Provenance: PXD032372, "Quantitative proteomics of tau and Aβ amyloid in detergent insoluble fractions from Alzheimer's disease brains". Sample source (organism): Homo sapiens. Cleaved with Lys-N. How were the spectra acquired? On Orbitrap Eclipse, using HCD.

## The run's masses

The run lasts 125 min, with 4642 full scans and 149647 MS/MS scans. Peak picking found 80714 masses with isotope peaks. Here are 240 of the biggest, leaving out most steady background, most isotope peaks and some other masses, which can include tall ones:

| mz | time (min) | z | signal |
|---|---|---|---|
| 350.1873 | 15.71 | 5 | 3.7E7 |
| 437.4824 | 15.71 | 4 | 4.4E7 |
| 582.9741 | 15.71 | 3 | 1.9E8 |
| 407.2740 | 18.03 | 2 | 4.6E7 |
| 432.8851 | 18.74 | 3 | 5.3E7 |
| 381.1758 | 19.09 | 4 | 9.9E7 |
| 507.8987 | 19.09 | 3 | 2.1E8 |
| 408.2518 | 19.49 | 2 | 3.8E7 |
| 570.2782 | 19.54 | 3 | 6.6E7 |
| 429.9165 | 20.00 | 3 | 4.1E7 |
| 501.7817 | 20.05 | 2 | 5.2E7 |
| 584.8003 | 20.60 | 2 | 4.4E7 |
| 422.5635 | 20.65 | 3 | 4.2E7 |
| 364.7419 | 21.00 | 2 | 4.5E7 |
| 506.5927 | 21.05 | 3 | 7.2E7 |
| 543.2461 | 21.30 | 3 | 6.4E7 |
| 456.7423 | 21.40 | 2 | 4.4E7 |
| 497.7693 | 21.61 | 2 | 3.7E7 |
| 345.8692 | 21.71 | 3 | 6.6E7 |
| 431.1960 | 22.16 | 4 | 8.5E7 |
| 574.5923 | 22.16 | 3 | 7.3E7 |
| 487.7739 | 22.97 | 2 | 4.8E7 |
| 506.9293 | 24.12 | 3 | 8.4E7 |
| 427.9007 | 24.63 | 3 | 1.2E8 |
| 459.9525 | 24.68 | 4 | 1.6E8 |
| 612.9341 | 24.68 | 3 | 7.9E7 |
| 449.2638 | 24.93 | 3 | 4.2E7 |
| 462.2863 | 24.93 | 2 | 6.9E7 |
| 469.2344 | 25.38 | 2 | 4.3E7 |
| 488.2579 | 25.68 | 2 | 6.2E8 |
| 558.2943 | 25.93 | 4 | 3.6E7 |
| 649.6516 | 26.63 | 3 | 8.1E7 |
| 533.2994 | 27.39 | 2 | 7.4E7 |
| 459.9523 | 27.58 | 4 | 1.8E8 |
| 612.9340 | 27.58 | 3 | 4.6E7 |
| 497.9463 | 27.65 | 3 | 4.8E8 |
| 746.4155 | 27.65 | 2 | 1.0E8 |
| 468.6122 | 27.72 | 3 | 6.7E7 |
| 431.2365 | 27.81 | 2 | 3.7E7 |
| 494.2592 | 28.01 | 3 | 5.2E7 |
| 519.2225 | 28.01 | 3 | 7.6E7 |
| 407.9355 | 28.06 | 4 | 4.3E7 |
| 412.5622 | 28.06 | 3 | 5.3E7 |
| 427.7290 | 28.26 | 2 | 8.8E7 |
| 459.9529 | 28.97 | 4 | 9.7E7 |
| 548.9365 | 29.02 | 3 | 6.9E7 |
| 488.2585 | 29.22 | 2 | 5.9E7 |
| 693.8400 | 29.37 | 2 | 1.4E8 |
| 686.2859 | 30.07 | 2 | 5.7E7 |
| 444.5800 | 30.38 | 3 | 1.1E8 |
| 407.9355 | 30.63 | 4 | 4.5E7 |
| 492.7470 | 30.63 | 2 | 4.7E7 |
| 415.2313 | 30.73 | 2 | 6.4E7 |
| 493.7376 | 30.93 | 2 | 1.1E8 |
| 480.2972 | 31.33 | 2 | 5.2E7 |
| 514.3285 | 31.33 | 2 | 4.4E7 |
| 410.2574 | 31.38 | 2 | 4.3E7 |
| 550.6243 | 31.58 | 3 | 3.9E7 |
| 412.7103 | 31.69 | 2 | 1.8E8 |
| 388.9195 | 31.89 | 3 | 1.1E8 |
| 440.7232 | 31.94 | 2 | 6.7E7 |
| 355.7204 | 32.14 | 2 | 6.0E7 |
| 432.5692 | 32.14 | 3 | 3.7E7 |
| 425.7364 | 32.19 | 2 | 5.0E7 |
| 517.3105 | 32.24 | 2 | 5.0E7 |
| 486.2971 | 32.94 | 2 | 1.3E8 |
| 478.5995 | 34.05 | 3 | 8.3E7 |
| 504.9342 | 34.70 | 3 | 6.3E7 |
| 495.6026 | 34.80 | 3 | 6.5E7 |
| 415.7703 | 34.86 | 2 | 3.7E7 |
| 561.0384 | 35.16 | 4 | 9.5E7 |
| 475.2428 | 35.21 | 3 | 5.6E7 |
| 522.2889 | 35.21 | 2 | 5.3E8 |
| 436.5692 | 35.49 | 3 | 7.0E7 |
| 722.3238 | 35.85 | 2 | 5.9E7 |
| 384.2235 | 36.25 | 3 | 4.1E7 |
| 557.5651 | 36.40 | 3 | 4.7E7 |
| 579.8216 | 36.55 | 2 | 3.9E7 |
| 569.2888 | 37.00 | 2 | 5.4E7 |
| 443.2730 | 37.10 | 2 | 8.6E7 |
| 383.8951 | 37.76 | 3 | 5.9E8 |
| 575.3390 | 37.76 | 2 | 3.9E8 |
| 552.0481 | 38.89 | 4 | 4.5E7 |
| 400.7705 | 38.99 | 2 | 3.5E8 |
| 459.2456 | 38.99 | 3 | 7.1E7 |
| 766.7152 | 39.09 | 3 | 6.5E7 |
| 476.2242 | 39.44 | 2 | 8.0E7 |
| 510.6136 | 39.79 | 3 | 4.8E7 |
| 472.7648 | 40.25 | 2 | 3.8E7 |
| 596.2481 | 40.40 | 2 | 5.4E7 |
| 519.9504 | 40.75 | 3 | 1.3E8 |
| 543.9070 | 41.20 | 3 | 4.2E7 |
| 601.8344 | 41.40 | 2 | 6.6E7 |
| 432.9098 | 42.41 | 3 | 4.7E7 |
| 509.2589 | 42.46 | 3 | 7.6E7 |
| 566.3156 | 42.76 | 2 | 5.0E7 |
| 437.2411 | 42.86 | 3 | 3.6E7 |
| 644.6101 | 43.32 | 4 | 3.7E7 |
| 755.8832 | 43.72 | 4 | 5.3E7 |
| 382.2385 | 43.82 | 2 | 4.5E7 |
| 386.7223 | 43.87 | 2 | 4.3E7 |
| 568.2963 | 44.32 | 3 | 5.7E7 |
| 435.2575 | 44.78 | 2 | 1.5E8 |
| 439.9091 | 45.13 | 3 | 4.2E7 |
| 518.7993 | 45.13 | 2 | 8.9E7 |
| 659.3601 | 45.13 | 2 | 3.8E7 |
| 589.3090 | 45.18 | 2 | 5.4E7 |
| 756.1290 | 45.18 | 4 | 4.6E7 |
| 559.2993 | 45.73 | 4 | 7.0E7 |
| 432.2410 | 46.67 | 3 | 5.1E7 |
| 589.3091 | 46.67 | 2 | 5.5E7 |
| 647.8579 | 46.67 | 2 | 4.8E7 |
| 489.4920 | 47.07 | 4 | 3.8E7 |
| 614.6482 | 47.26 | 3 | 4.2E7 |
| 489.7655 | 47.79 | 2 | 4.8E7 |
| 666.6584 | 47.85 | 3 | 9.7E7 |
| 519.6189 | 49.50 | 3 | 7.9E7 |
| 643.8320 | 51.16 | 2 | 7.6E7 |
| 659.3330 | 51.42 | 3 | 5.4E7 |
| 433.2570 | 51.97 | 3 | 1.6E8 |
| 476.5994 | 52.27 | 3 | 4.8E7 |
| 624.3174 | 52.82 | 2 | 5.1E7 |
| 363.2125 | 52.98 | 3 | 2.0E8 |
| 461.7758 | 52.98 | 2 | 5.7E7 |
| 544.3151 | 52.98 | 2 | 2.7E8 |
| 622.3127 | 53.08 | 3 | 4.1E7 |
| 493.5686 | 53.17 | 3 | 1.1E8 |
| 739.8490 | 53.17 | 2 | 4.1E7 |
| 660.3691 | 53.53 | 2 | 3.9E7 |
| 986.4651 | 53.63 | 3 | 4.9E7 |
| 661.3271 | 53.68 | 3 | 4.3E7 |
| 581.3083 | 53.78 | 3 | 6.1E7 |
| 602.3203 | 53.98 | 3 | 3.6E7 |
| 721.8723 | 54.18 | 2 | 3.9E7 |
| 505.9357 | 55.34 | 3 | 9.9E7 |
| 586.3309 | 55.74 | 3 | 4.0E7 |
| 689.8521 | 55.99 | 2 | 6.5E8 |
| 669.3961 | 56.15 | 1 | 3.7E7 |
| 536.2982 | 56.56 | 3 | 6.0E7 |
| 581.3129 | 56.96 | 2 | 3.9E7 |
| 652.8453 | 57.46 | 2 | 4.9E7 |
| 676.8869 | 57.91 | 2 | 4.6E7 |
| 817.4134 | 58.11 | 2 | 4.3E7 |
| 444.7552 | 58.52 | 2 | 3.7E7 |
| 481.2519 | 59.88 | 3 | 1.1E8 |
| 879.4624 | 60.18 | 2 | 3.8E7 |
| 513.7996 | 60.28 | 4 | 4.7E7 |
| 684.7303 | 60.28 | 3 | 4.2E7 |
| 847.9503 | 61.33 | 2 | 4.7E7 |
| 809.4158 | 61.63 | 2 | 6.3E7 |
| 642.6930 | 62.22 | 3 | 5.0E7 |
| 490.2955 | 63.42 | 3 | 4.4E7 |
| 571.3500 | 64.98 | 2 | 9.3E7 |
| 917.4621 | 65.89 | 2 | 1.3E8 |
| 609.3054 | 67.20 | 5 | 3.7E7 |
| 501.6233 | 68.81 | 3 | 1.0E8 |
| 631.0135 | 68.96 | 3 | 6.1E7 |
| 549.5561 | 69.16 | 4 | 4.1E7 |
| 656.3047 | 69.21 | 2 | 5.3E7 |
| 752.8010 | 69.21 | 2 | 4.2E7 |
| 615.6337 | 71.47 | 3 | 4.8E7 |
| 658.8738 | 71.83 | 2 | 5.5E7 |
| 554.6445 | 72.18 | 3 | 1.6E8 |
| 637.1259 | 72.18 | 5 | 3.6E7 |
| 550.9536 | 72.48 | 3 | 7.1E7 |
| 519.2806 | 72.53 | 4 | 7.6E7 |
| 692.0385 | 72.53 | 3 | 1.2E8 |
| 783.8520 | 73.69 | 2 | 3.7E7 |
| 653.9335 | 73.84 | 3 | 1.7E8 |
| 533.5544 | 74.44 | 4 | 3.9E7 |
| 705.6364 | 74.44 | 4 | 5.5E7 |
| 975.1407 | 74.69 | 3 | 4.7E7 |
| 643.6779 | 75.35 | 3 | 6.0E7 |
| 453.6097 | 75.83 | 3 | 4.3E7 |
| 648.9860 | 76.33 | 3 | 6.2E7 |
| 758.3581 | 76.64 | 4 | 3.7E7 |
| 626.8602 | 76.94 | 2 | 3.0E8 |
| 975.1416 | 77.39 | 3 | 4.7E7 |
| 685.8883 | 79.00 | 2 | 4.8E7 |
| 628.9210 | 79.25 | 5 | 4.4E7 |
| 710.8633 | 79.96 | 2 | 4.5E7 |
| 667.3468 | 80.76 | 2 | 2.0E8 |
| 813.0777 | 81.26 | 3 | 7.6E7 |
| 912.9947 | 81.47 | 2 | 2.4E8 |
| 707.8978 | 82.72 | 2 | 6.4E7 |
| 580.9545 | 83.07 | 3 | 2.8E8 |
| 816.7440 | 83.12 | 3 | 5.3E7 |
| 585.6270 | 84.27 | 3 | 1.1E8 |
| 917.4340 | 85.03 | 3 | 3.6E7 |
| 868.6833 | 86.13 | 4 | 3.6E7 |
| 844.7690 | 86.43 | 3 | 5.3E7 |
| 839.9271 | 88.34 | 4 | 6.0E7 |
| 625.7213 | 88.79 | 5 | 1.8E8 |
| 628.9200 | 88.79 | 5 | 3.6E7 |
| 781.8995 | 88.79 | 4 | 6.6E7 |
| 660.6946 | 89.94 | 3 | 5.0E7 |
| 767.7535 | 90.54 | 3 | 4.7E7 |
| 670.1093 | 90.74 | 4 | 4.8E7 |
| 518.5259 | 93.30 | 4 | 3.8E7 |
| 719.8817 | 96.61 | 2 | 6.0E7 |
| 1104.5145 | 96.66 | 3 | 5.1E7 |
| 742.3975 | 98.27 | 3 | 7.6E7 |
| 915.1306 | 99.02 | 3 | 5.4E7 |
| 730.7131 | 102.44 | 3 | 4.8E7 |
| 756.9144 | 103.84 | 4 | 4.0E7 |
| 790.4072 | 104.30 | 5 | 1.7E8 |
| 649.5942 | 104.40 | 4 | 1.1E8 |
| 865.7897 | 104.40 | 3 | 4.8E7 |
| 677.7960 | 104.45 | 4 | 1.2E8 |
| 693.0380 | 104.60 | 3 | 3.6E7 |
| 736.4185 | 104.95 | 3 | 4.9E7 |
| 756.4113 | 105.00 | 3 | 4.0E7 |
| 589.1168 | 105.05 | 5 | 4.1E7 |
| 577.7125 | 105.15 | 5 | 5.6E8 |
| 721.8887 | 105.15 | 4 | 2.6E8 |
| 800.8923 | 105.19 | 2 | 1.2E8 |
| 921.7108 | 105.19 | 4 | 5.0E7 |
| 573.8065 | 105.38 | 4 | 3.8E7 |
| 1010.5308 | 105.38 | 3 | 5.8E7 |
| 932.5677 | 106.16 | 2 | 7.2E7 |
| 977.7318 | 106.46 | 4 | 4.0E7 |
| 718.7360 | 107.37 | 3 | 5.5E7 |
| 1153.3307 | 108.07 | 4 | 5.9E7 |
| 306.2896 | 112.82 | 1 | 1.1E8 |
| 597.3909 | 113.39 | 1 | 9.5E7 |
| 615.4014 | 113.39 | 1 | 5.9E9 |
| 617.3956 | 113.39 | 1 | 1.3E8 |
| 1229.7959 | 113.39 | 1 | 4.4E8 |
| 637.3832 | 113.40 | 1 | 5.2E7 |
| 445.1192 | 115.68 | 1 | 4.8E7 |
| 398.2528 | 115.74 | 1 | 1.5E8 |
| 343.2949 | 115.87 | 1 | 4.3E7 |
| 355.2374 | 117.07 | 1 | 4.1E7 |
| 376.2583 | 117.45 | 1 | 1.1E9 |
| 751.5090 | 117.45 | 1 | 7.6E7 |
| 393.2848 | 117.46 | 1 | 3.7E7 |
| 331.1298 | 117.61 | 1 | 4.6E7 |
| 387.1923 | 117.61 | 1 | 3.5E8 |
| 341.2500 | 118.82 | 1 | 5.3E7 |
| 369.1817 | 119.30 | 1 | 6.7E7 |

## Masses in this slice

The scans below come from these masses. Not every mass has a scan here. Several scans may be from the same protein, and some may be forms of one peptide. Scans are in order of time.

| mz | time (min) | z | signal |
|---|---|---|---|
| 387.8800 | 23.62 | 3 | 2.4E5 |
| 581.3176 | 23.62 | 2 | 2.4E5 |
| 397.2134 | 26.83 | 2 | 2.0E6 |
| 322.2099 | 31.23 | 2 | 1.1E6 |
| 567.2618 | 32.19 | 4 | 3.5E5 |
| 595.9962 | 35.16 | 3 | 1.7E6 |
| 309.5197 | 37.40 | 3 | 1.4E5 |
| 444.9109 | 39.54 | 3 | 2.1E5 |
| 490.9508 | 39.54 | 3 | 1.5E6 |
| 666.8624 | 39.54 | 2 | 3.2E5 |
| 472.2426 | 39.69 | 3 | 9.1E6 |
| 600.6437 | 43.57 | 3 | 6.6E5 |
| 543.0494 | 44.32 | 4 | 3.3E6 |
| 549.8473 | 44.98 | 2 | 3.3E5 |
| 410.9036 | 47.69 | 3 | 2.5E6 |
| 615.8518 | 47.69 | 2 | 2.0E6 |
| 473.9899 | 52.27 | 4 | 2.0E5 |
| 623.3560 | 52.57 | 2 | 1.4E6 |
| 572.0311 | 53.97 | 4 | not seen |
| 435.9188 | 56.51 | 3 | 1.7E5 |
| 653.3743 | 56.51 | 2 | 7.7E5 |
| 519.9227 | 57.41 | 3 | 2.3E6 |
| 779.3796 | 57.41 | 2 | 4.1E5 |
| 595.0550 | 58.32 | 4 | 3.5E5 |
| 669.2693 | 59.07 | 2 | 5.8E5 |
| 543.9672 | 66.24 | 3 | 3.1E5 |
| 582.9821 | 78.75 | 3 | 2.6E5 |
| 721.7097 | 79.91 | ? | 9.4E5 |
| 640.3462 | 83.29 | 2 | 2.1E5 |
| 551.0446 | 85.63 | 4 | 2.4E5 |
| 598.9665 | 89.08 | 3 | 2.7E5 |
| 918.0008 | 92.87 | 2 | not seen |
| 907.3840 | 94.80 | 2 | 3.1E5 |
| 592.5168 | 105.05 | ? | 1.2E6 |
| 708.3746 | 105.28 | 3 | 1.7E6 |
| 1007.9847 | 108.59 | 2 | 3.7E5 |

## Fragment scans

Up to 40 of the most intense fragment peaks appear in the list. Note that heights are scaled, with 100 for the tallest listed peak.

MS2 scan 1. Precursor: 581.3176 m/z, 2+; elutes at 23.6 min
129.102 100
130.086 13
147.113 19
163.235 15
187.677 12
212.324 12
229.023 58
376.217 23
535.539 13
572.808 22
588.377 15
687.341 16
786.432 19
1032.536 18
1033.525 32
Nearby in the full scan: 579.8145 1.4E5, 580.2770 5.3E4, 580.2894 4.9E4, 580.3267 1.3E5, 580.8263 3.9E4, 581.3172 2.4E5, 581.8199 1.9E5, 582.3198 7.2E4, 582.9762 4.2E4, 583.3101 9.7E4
Interpreted peaks: [(129.102, "y1-H2O"), (130.086, "y1-NH3"), (147.113, "y1"), (376.217, "y3"), (572.808, "precursor-NH3^2+"), (588.377, "y5"), (687.341, "b6"), (786.432, "b7"), (1033.525, "y9")]
Assignment: KDC[+57.0215]AVIVTQK (0.99)
From: Proteasome subunit alpha type-6 (PSMA6, P60900)

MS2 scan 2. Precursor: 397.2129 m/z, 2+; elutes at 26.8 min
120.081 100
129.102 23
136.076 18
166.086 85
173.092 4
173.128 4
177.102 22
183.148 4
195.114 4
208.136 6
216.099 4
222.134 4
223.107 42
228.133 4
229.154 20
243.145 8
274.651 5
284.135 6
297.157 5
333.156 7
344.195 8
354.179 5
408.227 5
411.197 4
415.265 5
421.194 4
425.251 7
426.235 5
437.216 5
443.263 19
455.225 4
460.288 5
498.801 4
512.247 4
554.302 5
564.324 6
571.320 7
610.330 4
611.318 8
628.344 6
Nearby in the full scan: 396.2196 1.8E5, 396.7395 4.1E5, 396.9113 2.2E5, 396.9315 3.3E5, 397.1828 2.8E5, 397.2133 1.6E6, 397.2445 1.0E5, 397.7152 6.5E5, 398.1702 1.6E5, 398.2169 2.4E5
Interpreted peaks: [(120.081, "imm F"), (166.086, "y1"), (216.099, "internal-NT"), (222.134, "b4^2+"), (223.107, "y2"), (228.133, "internal-VQ"), (243.145, "b2"), (333.156, "y3-H2O"), (344.195, "b3"), (415.265, "a4"), (425.251, "b4-H2O"), (426.235, "b4-NH3"), (443.263, "b4"), (554.302, "b5-NH3"), (571.320, "b5"), (610.330, "b6-H2O"), (611.318, "b6-NH3"), (628.344, "b6")]
Assignment: KNTVQGF (0.85)
From: Heat shock 70 kDa protein 4 (HSPA4, P34932)

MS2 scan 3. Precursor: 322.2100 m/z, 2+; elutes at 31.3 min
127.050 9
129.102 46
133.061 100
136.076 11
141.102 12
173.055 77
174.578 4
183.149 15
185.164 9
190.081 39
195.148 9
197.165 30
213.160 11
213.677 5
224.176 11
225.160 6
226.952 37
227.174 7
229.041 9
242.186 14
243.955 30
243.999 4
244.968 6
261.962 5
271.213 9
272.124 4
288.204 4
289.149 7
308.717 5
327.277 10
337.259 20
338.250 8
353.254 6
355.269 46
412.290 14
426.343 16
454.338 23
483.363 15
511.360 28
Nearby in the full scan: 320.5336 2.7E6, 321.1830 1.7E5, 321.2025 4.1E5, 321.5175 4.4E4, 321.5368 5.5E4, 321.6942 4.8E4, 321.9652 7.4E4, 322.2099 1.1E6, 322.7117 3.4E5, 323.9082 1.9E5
Interpreted peaks: [(133.061, "y2"), (185.164, "internal-LV-CO"), (190.081, "y3"), (213.160, "internal-LV"), (224.176, "b2-H2O"), (225.160, "b2-NH3"), (242.186, "b2"), (289.149, "y4"), (327.277, "a3"), (337.259, "b3-H2O"), (355.269, "b3"), (426.343, "a4"), (454.338, "b4"), (483.363, "a5"), (511.360, "b5")]
Assignment: LKLVGGG (0.60)

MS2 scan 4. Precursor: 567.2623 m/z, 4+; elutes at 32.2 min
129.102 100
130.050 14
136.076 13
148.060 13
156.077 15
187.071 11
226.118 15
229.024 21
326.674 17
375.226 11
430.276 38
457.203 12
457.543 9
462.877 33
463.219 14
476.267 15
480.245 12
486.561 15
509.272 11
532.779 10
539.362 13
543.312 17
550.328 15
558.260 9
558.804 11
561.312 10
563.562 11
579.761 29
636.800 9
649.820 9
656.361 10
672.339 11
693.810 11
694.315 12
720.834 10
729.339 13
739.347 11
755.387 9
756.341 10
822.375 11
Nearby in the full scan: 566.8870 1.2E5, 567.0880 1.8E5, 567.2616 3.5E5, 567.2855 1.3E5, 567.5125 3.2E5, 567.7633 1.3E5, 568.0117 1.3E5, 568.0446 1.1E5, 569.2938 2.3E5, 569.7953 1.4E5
Interpreted peaks: [(130.050, "y1-H2O"), (136.076, "imm Y"), (148.060, "y1"), (226.118, "b2-NH3"), (375.226, "y3"), (462.877, "b11^3+"), (476.267, "y4"), (486.561, "b12^3+"), (579.761, "b9^2+"), (693.810, "b11^2+"), (694.315, "b11^2+ isotope"), (720.834, "b12-NH3^2+"), (729.339, "b12^2+"), (756.341, "b13-NH3^2+"), (822.375, "b14^2+")]
Assignment: KNKEDQYDHLDAADM[+15.9949]TKVE (0.90)
From: Heat shock 70 kDa protein 4 (HSPA4, P34932)

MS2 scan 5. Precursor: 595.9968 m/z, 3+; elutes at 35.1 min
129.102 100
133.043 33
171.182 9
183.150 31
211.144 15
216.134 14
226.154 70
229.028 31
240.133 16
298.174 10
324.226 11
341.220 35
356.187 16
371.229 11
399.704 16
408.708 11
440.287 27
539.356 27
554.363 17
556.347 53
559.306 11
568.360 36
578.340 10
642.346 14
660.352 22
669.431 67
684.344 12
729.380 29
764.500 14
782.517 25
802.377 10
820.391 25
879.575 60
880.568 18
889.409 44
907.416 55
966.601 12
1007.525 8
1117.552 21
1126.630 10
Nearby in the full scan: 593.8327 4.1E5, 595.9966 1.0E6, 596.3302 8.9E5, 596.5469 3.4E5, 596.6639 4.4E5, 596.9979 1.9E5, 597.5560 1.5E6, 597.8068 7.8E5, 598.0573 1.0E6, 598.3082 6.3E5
Interpreted peaks: [(133.043, "imm C(cam)"), (183.150, "internal-PI-CO"), (211.144, "internal-PI"), (216.134, "internal-SK"), (226.154, "y2-H2O"), (240.133, "b2-H2O"), (324.226, "internal-PII"), (341.220, "y3"), (371.229, "b3"), (440.287, "y8^2+"), (539.356, "internal-PIISK"), (556.347, "y5"), (559.306, "b5"), (642.346, "b6-H2O"), (660.352, "b6"), (669.431, "y6"), (764.500, "y7-H2O"), (782.517, "y7"), (802.377, "b7-H2O"), (820.391, "b7"), (879.575, "y8"), (889.409, "b8-H2O"), (907.416, "b8"), (966.601, "y9"), (1117.552, "b10"), (1126.630, "y10")]
Assignment: KELTSTC[+57.0215]SPIISKPKP (0.99)
From: Heat shock 70 kDa protein 4 (HSPA4, P34932)

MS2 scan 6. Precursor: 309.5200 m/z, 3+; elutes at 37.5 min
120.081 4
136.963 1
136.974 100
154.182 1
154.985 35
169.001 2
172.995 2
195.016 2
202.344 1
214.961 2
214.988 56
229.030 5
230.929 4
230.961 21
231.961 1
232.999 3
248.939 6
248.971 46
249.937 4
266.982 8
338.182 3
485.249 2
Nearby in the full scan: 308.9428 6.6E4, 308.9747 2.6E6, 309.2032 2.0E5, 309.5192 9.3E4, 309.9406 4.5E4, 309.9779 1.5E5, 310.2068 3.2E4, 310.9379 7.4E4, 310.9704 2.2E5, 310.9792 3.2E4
Interpreted peaks: [(120.081, "imm F"), (338.182, "y2"), (485.249, "y3")]
Assignment: KVLTFYR (0.70)
From: Heat shock 70 kDa protein 4 (HSPA4, P34932), if the peptide is right

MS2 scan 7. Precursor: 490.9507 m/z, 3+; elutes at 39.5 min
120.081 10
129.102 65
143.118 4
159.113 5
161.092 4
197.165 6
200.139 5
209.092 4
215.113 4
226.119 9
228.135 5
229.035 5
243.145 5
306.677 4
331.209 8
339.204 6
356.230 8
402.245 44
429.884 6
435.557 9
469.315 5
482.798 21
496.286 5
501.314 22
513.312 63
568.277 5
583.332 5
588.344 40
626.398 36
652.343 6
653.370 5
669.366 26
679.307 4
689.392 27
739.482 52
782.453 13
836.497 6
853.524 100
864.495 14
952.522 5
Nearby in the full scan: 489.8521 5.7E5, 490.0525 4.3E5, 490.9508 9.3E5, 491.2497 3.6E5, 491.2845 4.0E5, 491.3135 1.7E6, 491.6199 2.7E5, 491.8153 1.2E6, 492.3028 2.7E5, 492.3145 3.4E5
Interpreted peaks: [(200.139, "b2"), (215.113, "y2-NH3"), (228.135, "internal-GGL"), (306.677, "b6^2+"), (331.209, "y3"), (402.245, "y4"), (501.314, "y5"), (588.344, "y6"), (652.343, "b7-NH3"), (669.366, "b7"), (689.392, "y7"), (782.453, "b8"), (952.522, "b10-H2O")]
Assignment: KAINQGGLTSVAVRG (0.99)
From: Proteasome subunit alpha type-6 (PSMA6, P60900)

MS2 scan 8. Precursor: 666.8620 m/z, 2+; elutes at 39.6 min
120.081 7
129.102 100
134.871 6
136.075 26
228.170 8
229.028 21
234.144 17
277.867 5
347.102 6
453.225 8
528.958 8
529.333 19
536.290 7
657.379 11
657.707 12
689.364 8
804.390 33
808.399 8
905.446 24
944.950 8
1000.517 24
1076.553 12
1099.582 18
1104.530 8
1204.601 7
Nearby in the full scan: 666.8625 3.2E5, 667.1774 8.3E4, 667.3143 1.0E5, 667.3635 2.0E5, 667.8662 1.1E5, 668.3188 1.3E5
Interpreted peaks: [(234.144, "y2"), (529.333, "y5"), (689.364, "b6"), (804.390, "b7"), (1000.517, "b9"), (1076.553, "y10"), (1099.582, "b10")]
Assignment: KQSLTMDPVVKS (0.99)
From: Heat shock 70 kDa protein 4 (HSPA4, P34932)

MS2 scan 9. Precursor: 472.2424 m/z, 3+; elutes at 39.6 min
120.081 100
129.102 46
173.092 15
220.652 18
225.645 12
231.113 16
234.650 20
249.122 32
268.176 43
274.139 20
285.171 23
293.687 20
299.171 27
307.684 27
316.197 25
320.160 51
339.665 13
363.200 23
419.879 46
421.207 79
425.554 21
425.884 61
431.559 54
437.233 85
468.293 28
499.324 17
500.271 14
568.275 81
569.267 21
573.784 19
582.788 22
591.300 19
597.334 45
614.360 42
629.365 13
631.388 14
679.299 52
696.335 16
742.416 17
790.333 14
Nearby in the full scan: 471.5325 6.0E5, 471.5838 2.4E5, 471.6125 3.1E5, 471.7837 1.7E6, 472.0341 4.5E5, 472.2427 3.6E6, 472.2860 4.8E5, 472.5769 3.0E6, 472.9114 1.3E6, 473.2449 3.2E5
Interpreted peaks: no assignments
Assignment: not identified

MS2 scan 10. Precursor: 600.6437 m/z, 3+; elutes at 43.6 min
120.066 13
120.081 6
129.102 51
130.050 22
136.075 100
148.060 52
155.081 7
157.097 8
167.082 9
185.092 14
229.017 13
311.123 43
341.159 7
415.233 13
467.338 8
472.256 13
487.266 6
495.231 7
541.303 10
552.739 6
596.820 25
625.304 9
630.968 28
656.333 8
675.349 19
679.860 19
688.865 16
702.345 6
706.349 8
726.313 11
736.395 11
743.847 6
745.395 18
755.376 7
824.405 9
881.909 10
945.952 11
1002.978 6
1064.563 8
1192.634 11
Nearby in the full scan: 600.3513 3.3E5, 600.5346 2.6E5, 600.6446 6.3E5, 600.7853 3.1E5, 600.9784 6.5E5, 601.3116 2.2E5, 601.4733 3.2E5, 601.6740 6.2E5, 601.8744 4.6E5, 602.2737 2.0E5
Interpreted peaks: [(129.102, "b2^2+"), (130.050, "y1-H2O"), (136.075, "imm Y"), (148.060, "y1"), (155.081, "internal-PG"), (157.097, "internal-PS-CO"), (167.082, "internal-PS-H2O"), (185.092, "internal-PS"), (311.123, "y2"), (467.338, "b4"), (596.820, "b11^2+"), (679.860, "b13-H2O^2+"), (688.865, "b13^2+"), (736.395, "b14-H2O^2+"), (745.395, "b14^2+"), (1064.563, "b10"), (1192.634, "b11")]
Assignment: KKPLPGNAEEQPSLYE (0.90)
From: Novel acetylcholine receptor chaperone (TMEM35A, Q53FP2)

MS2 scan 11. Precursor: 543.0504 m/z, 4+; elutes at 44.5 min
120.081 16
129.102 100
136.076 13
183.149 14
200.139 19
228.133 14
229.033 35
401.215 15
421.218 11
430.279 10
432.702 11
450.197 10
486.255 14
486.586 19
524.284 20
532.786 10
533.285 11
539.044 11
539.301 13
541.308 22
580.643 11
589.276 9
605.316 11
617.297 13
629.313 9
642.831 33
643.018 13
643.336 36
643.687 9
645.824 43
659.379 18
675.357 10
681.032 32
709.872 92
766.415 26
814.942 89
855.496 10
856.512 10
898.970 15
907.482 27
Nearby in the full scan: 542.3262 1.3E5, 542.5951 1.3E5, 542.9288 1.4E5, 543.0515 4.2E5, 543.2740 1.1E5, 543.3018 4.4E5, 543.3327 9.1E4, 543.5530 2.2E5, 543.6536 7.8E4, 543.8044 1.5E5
Interpreted peaks: [(120.081, "imm F"), (200.139, "internal-NL-CO"), (228.133, "internal-NL"), (401.215, "y3"), (524.284, "b5-NH3"), (541.308, "b5"), (643.018, "y16^3+"), (645.824, "y10^2+"), (681.032, "y17^3+"), (709.872, "y11^2+"), (766.415, "y12^2+"), (814.942, "y13^2+"), (898.970, "y15-NH3^2+"), (907.482, "y15^2+")]
Assignment: KNLGQPIKIRFQESEERP (0.99)
From: Heat shock 70 kDa protein 4 (HSPA4, P34932)

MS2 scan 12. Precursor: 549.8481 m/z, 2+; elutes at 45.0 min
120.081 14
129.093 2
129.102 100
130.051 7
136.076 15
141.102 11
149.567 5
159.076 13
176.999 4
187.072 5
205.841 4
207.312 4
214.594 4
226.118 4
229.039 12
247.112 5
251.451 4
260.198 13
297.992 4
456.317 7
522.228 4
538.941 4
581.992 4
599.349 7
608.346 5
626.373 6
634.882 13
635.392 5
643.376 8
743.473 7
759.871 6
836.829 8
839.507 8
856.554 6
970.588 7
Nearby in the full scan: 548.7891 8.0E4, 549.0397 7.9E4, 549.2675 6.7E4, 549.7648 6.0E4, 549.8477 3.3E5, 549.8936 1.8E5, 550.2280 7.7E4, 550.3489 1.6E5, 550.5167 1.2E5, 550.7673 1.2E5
Interpreted peaks: [(226.118, "b2-NH3"), (260.198, "y2"), (456.317, "y4"), (643.376, "b6"), (743.473, "y7"), (839.507, "b8"), (856.554, "y8"), (970.588, "y9")]
Assignment: KNIVSTPVKI (0.99)
From: Hydroxymethylglutaryl-CoA lyase, mitochondrial (HMGCL, P35914)

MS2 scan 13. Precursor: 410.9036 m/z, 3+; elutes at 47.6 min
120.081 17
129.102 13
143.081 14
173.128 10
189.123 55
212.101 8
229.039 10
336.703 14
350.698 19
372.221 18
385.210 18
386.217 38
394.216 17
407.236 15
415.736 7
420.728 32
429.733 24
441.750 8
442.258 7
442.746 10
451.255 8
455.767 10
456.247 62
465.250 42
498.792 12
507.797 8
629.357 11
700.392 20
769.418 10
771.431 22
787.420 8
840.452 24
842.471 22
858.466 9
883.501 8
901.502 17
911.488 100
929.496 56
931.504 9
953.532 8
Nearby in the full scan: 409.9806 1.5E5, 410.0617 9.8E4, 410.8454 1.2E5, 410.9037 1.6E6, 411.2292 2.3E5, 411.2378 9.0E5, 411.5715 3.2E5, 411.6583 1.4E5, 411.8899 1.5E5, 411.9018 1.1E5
Interpreted peaks: [(143.081, "internal-AA"), (189.123, "y2"), (350.698, "b6^2+"), (386.217, "b7^2+"), (442.258, "y5-H2O"), (456.247, "b9-H2O^2+"), (465.250, "b9^2+"), (629.357, "b5"), (700.392, "b6"), (771.431, "b7"), (842.471, "b8"), (901.502, "a9"), (911.488, "b9-H2O"), (929.496, "b9")]
Assignment: KRLC[+57.0215]AAAASILG (0.99)
From: D-dopachrome decarboxylase (DDT, P30046) (or a close relative)

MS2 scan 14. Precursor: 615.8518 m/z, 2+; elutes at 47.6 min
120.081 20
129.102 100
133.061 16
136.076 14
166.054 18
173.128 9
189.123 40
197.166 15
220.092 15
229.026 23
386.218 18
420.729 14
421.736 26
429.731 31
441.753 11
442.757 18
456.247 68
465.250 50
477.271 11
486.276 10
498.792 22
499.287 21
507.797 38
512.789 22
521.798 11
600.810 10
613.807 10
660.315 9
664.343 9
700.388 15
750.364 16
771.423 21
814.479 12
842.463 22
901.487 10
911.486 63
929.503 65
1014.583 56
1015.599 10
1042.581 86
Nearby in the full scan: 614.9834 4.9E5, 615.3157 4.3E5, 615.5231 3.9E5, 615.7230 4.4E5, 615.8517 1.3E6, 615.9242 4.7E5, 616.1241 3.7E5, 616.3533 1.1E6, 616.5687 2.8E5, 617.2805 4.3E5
Same neutral mass as scan 13, at another charge and at about the same time. The peaks in common include scan 13's b6, b7, b7^2+, b8, b9, b9^2+ and y2.
Interpreted peaks: [(189.123, "y2"), (386.218, "b7^2+"), (421.736, "b8^2+"), (456.247, "b9-H2O^2+"), (465.250, "b9^2+"), (512.789, "b10-H2O^2+"), (521.798, "b10^2+"), (700.388, "b6"), (771.423, "b7"), (842.463, "b8"), (911.486, "b9-H2O"), (929.503, "b9"), (1014.583, "a10"), (1042.581, "b10")]
Assignment: KRLC[+57.0215]AAAASILG (0.90)
From: D-dopachrome decarboxylase (DDT, P30046) (or a close relative)

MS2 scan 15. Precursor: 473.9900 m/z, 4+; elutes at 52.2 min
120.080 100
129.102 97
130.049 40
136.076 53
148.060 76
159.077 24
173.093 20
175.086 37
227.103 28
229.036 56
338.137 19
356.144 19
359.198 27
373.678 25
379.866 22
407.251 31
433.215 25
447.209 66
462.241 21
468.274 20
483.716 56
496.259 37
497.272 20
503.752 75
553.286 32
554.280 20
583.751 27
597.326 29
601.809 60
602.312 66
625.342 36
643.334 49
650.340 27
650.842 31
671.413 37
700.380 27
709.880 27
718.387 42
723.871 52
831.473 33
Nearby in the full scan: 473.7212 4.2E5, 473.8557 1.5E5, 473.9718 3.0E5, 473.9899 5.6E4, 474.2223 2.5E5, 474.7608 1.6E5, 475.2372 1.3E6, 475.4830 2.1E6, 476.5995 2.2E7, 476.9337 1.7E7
Interpreted peaks: [(120.080, "imm F"), (130.049, "y1-H2O"), (148.060, "y1"), (447.209, "y4"), (601.809, "b10^2+"), (602.312, "b10^2+ isotope"), (650.340, "b11^2+"), (650.842, "b11^2+ isotope"), (723.871, "b12^2+")]
Assignment: KRFHGRAFSDPFVEAE (0.90)
From: Heat shock 70 kDa protein 4 (HSPA4, P34932)

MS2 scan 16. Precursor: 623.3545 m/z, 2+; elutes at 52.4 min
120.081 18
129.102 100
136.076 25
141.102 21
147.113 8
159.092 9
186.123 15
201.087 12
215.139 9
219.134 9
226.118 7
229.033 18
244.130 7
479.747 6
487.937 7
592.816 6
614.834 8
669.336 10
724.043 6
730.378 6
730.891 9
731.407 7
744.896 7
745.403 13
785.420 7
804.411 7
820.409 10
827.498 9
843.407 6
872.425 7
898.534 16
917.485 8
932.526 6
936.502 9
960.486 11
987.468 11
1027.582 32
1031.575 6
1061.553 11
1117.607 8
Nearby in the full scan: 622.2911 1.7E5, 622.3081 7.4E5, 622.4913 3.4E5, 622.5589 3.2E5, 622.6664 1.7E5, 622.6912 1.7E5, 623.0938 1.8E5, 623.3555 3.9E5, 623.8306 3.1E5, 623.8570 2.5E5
Interpreted peaks: [(219.134, "y2"), (614.834, "precursor-NH3^2+"), (820.409, "y8"), (827.498, "b8"), (898.534, "b9"), (1027.582, "b10"), (1117.607, "y11")]
Assignment: KLLATQTAAELS (0.90)
From: Isoform 2 of NADH dehydrogenase [ubiquinone] flavoprotein 3, mitochondrial (NDUFV3, P56181-2)

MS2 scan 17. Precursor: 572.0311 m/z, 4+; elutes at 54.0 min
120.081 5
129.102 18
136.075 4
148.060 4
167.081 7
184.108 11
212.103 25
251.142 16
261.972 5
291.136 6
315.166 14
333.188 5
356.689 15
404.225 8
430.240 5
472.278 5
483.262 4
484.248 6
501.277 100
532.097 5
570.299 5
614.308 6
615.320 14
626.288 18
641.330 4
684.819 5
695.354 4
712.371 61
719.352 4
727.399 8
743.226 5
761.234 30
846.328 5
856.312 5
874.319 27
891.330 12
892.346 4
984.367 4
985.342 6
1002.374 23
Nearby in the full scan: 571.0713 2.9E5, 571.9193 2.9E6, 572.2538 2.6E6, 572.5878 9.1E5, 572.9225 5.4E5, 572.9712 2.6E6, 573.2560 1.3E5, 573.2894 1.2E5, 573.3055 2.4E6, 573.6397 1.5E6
Interpreted peaks: no assignments
Assignment: unidentified

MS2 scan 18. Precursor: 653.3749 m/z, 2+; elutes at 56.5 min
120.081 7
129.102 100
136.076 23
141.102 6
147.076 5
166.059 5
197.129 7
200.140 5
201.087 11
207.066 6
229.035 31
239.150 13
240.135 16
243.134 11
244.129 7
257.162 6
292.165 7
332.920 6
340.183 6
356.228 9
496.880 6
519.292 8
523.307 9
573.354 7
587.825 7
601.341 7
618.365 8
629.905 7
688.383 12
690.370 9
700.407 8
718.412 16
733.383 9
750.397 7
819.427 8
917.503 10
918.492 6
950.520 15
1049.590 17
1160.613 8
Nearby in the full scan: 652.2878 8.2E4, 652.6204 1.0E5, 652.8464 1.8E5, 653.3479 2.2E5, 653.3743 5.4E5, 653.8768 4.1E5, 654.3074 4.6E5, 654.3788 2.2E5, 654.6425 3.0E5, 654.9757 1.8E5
Interpreted peaks: [(136.076, "imm Y"), (239.150, "b2-H2O"), (240.135, "b2-NH3"), (243.134, "y2-H2O"), (257.162, "b2"), (356.228, "b3"), (519.292, "b4"), (523.307, "b9^2+"), (573.354, "y5"), (587.825, "b10^2+"), (601.341, "b5-NH3"), (618.365, "b5"), (688.383, "y6"), (733.383, "b6"), (950.520, "y8"), (1049.590, "y9"), (1160.613, "y10-NH3")]
Assignment: KQVYVDKLAEL (0.99)
From: Heat shock 70 kDa protein 4 (HSPA4, P34932)

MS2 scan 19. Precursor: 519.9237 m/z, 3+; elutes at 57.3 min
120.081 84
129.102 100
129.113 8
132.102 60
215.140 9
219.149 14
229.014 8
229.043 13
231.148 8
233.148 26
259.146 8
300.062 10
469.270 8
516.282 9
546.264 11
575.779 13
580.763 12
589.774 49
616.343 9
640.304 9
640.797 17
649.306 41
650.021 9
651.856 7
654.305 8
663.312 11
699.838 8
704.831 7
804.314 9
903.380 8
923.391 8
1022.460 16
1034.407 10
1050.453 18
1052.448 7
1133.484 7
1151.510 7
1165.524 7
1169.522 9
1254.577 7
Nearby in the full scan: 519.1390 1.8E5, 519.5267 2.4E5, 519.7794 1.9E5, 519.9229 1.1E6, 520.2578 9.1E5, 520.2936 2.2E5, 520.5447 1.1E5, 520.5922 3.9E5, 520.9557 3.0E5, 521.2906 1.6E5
Interpreted peaks: [(120.081, "imm F"), (129.113, "imm R"), (132.102, "y1"), (215.140, "y2-H2O"), (233.148, "y2"), (259.146, "b2-NH3"), (546.264, "b9^2+"), (580.763, "b10-H2O^2+"), (589.774, "b10^2+"), (654.305, "b11-H2O^2+"), (663.312, "b11^2+"), (704.831, "b12-H2O^2+"), (1165.524, "y10-H2O")]
Assignment: KFVSEDDRNSFTL (0.90)
From: Heat shock 70 kDa protein 4 (HSPA4, P34932)

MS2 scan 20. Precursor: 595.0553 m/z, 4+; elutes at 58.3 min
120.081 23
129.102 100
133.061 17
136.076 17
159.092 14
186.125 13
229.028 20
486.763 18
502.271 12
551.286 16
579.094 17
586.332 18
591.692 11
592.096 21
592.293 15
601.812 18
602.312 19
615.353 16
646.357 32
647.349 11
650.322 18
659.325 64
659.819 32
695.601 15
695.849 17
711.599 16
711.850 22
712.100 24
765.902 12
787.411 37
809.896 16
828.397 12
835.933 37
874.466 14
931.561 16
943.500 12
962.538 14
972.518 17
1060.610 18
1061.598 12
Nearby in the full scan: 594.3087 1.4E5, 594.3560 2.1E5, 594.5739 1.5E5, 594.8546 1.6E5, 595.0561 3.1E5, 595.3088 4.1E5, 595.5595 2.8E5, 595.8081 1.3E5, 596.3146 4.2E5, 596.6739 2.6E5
Interpreted peaks: [(120.081, "b2-H2O^2+"), (486.763, "y9^2+"), (502.271, "y4"), (551.286, "y10^2+"), (601.812, "y11^2+"), (602.312, "y11^2+ isotope"), (615.353, "y5"), (646.357, "b5"), (650.322, "y12-H2O^2+"), (659.325, "y12^2+"), (787.411, "y7"), (809.896, "y15^2+"), (874.466, "b7"), (943.500, "b8-H2O"), (972.518, "y9")]
Assignment: KQLFEIDSVDTEGKGDIQQAR (0.99)
From: BAG family molecular chaperone regulator 5 (BAG5, Q9UL15)

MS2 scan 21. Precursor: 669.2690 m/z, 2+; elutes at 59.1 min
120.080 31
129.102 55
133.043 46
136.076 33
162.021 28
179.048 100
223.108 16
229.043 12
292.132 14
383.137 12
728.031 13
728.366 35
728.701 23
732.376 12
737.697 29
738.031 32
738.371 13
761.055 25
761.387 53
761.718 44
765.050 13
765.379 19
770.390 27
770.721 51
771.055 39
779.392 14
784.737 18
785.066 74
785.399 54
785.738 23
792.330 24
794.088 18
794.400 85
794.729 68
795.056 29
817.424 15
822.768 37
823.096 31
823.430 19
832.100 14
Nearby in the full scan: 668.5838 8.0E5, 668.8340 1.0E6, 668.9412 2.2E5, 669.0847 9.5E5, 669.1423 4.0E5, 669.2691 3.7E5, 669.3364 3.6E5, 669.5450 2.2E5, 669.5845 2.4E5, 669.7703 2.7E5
Interpreted peaks: [(120.080, "imm F"), (133.043, "imm C(cam)"), (136.076, "imm Y"), (223.108, "y2"), (383.137, "y3"), (792.330, "b7")]
Assignment: KC[+57.0215]DPAGYYC[+57.0215]GF (0.90)
From: Proteasome subunit alpha type-6 (PSMA6, P60900)

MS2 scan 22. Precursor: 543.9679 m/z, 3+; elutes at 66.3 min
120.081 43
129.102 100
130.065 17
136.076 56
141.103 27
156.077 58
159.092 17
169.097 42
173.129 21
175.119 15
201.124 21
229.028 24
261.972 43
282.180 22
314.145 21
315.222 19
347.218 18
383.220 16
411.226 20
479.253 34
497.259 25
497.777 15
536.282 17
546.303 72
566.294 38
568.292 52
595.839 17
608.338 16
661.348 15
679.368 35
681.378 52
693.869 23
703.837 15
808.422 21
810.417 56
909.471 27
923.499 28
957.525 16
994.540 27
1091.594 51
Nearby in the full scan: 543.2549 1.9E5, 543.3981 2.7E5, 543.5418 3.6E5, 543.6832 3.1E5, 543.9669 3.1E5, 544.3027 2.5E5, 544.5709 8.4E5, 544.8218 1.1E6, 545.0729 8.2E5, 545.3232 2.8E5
Interpreted peaks: [(129.102, "b2^2+"), (136.076, "imm Y"), (566.294, "y4"), (608.338, "b5"), (679.368, "y5"), (808.422, "y6"), (909.471, "y7")]
Assignment: KKTSYLTELIDRY (0.99)
From: Serine/threonine-protein kinase 24 (STK24, Q9Y6E0)
Likely interfering peptide: KKISSIQSIVPALEIANAHR [z=4] - y1 175.119, y4 497.259, y5 568.292, y6 681.378, y7 810.417, y9 994.540, y10 1091.594

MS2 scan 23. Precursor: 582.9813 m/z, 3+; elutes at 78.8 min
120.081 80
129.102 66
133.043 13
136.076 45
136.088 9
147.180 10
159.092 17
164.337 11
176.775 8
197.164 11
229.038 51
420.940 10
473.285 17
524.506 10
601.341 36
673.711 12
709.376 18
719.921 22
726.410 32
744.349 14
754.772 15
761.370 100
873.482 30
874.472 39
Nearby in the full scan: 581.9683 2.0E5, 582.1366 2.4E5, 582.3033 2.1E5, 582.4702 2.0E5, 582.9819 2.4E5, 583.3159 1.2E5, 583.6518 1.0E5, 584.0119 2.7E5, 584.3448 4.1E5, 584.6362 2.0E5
Interpreted peaks: [(120.081, "imm F"), (133.043, "imm C(cam)"), (473.285, "y4"), (601.341, "y5"), (709.376, "b7-NH3"), (726.410, "b7"), (744.349, "y6-NH3"), (761.370, "y6"), (873.482, "b8"), (874.472, "y7")]
Assignment: KLLEAGNFIC[+57.0215]QALNR (0.90)
From: Hydroxymethylglutaryl-CoA lyase, mitochondrial (HMGCL, P35914)

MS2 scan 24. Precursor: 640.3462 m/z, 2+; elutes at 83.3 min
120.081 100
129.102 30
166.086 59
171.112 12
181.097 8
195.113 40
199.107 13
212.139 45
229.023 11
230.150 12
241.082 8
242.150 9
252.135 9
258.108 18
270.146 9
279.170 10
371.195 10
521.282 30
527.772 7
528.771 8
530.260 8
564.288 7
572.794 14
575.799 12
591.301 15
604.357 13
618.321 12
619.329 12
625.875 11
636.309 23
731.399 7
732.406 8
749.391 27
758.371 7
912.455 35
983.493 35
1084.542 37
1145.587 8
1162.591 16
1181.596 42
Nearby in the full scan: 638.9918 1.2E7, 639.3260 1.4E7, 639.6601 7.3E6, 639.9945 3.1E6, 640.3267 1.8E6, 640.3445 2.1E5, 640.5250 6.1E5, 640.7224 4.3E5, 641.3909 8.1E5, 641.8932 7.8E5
Interpreted peaks: no assignments
Assignment: no reliable match

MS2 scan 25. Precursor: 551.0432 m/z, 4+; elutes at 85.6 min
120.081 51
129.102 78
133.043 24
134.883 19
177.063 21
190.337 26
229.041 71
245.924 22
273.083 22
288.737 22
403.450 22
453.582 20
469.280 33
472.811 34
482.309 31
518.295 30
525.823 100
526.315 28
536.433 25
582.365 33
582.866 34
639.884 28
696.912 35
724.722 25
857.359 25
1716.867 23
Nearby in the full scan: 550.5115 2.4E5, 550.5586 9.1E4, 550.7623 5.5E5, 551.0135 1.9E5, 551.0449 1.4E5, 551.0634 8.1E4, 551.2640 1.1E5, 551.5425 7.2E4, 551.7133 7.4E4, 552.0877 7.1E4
Interpreted peaks: [(120.081, "imm F"), (133.043, "imm C(cam)"), (469.280, "y8^2+"), (482.309, "y4"), (518.295, "b4"), (525.823, "y9^2+"), (582.365, "y10^2+"), (582.866, "y10^2+ isotope"), (639.884, "y11^2+")]
Assignment: KFLEMC[+57.0215]NDLLARVEPPLR (0.90)
From: Heat shock 70 kDa protein 4 (HSPA4, P34932)

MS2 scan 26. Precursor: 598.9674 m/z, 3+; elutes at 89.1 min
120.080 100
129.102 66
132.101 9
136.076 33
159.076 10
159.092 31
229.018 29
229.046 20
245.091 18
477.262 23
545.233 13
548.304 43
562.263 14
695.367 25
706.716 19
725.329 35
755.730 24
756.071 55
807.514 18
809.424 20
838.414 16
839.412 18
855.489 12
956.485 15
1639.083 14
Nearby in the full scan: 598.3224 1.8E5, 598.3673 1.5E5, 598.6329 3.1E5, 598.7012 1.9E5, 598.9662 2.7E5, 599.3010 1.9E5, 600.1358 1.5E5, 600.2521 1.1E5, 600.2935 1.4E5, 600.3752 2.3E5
Interpreted peaks: [(120.080, "imm F"), (129.102, "y1-H2O"), (136.076, "imm Y"), (159.076, "internal-AS"), (477.262, "y5"), (545.233, "b5-NH3"), (548.304, "y6"), (562.263, "b5"), (695.367, "y7"), (725.329, "b6"), (809.424, "y8"), (838.414, "b7"), (839.412, "b7 isotope"), (956.485, "y9")]
Assignment: KDFGNYLFNFASAATK at M+1 (0.90)
From: Synapse-associated protein 1 (SYAP1, Q96A49)

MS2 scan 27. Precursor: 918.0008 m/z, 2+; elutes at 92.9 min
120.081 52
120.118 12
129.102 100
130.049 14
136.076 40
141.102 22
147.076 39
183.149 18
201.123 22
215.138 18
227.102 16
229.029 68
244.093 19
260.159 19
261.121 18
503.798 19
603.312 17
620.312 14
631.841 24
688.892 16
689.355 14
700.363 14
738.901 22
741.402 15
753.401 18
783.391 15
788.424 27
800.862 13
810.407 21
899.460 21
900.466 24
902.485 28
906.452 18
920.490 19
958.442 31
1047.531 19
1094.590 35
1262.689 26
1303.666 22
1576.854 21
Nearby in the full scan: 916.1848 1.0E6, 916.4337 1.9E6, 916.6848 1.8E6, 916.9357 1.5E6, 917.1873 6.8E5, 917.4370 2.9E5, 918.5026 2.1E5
Interpreted peaks: [(130.049, "y1-NH3"), (136.076, "imm Y"), (147.076, "y1"), (227.102, "b2-NH3"), (260.159, "y2"), (603.312, "b5"), (631.841, "b12^2+"), (700.363, "b6"), (741.402, "y7"), (788.424, "b15^2+"), (1094.590, "b10"), (1262.689, "b12")]
Assignment: KDVPYPPPLSPAIEAIQ (0.90)
From: Prostaglandin reductase 2 (PTGR2, Q8N8N7)

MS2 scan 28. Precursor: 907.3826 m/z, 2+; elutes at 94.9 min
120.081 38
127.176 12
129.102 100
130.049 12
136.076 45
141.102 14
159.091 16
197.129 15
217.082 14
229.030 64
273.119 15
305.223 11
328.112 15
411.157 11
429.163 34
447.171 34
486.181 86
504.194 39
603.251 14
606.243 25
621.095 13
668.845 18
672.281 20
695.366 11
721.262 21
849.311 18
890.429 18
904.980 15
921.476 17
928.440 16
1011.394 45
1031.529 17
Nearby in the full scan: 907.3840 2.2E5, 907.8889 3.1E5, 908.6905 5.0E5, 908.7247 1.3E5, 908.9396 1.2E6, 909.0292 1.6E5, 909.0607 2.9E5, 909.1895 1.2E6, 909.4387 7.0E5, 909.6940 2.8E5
Interpreted peaks: [(130.049, "b1"), (136.076, "imm Y"), (217.082, "internal-TD"), (273.119, "y3-H2O"), (328.112, "b3-H2O"), (429.163, "b4-H2O"), (447.171, "b4"), (486.181, "b5-H2O"), (504.194, "b5"), (603.251, "b6"), (606.243, "internal-PSYEE"), (672.281, "b7-H2O"), (721.262, "internal-PSYEED"), (1011.394, "y9")]
Assignment: [+42.0106]-STDTGVSLPSYEEDQGS (0.90)
From: HIG1 domain family member 1A, mitochondrial (HIGD1A, Q9Y241)

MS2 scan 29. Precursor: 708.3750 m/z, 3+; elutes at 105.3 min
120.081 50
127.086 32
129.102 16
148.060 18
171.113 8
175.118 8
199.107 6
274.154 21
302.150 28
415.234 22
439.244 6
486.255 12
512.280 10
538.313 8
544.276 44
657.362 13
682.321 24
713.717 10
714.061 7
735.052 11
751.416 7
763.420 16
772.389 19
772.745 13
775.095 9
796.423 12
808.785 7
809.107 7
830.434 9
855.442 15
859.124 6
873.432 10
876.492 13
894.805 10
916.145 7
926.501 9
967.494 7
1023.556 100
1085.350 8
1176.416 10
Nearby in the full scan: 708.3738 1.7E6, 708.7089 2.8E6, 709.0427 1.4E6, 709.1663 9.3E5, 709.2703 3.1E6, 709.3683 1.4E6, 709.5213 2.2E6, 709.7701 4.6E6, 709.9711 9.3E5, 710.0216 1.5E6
Interpreted peaks: [(120.081, "imm F"), (127.086, "a1"), (148.060, "y1"), (171.113, "internal-GL"), (274.154, "a2"), (302.150, "b2"), (415.234, "b3"), (439.244, "internal-PANR"), (486.255, "y5"), (512.280, "y10^2+"), (538.313, "internal-PANRV"), (544.276, "b4"), (657.362, "b5"), (772.389, "b6"), (873.432, "b7"), (926.501, "y9"), (1023.556, "y10")]
Assignment: [+57.0215]-PFLELDTNLPANRVPAGLE (0.75)
From: D-dopachrome decarboxylase (DDT, P30046) (or a close relative), if the peptide is right

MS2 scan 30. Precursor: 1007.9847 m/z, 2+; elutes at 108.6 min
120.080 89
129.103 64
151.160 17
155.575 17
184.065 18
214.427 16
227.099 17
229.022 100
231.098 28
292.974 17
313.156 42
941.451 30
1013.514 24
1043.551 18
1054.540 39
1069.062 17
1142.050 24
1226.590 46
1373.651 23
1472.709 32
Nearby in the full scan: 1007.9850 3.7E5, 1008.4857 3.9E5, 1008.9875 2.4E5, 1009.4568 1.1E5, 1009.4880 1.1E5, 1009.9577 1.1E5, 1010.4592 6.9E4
Interpreted peaks: [(120.080, "imm F"), (231.098, "internal-TE"), (313.156, "y2"), (941.451, "b8"), (1054.540, "b9"), (1226.590, "b11"), (1373.651, "b12"), (1472.709, "b13")]
Assignment: KAENPQC[+57.0215]LLGDFVTEFF (0.90)
From: Rab3 GTPase-activating protein catalytic subunit (RAB3GAP1, Q15042)

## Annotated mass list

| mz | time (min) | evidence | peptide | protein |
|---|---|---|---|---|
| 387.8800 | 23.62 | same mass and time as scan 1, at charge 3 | KDC[+57.0215]AVIVTQK | PSMA6 |
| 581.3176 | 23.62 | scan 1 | KDC[+57.0215]AVIVTQK | PSMA6 |
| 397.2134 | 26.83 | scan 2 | KNTVQGF | HSPA4 |
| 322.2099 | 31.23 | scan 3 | LKLVGGG (uncertain) | - |
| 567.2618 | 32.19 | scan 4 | KNKEDQYDHLDAADM[+15.9949]TKVE | HSPA4 |
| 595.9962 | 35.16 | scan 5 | KELTSTC[+57.0215]SPIISKPKP | HSPA4 |
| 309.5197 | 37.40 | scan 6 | KVLTFYR (uncertain) | HSPA4, if the peptide is right |
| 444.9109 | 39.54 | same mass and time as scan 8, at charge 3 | KQSLTMDPVVKS | HSPA4 |
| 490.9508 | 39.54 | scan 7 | KAINQGGLTSVAVRG | PSMA6 |
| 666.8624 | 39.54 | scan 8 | KQSLTMDPVVKS | HSPA4 |
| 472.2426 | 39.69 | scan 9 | unlabelled | - |
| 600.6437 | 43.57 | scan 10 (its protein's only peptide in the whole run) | KKPLPGNAEEQPSLYE | TMEM35A (rests on one peptide) |
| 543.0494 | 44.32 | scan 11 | KNLGQPIKIRFQESEERP | HSPA4 |
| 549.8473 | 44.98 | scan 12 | KNIVSTPVKI | HMGCL |
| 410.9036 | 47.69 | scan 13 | KRLC[+57.0215]AAAASILG | DDT (or a close relative) |
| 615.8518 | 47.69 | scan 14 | KRLC[+57.0215]AAAASILG | DDT (or a close relative) |
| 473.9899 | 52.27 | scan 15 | KRFHGRAFSDPFVEAE | HSPA4 |
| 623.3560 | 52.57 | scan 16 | KLLATQTAAELS | NDUFV3 |
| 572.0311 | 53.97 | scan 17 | unlabelled | - |
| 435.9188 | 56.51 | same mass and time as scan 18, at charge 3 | KQVYVDKLAEL | HSPA4 |
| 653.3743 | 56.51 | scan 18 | KQVYVDKLAEL | HSPA4 |
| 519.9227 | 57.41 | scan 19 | KFVSEDDRNSFTL | HSPA4 |
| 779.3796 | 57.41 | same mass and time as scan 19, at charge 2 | KFVSEDDRNSFTL | HSPA4 |
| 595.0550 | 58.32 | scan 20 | KQLFEIDSVDTEGKGDIQQAR | BAG5 |
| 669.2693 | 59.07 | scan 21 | KC[+57.0215]DPAGYYC[+57.0215]GF | PSMA6 |
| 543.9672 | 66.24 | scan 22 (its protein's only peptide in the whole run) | KKTSYLTELIDRY | STK24 (rests on one peptide) |
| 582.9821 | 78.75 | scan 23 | KLLEAGNFIC[+57.0215]QALNR | HMGCL |
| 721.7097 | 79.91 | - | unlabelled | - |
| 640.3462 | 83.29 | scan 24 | unlabelled | - |
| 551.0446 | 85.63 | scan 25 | KFLEMC[+57.0215]NDLLARVEPPLR | HSPA4 |
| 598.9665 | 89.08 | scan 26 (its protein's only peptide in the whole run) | KDFGNYLFNFASAATK at M+1 | SYAP1 (rests on one peptide) |
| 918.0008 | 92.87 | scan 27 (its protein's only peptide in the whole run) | KDVPYPPPLSPAIEAIQ | PTGR2 (rests on one peptide) |
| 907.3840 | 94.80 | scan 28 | [+42.0106]-STDTGVSLPSYEEDQGS | HIGD1A |
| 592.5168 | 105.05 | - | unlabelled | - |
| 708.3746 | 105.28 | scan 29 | [+57.0215]-PFLELDTNLPANRVPAGLE (uncertain) | DDT (or a close relative), if the peptide is right |
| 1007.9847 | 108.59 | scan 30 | KAENPQC[+57.0215]LLGDFVTEFF | RAB3GAP1 |

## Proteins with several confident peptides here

- Scans 1, 7 and 21: 3 peptides of Proteasome subunit alpha type-6 (PSMA6, P60900). These scans cover residues 30-54 and 153-163 of its 246 residues.
- Scans 2, 4, 5, 8, 11, 15, 18, 19 and 25: 9 peptides of Heat shock 70 kDa protein 4 (HSPA4, P34932). These scans cover residues 61-83, 305-322, 638-650, 668-696, 717-735, 754-765 and 773-788 of its 840 residues. Scan 6 may belong here too.
- Scans 12 and 23: 2 peptides of Hydroxymethylglutaryl-CoA lyase, mitochondrial (HMGCL, P35914). These scans cover residues 48-57 and 298-312 of its 325 residues.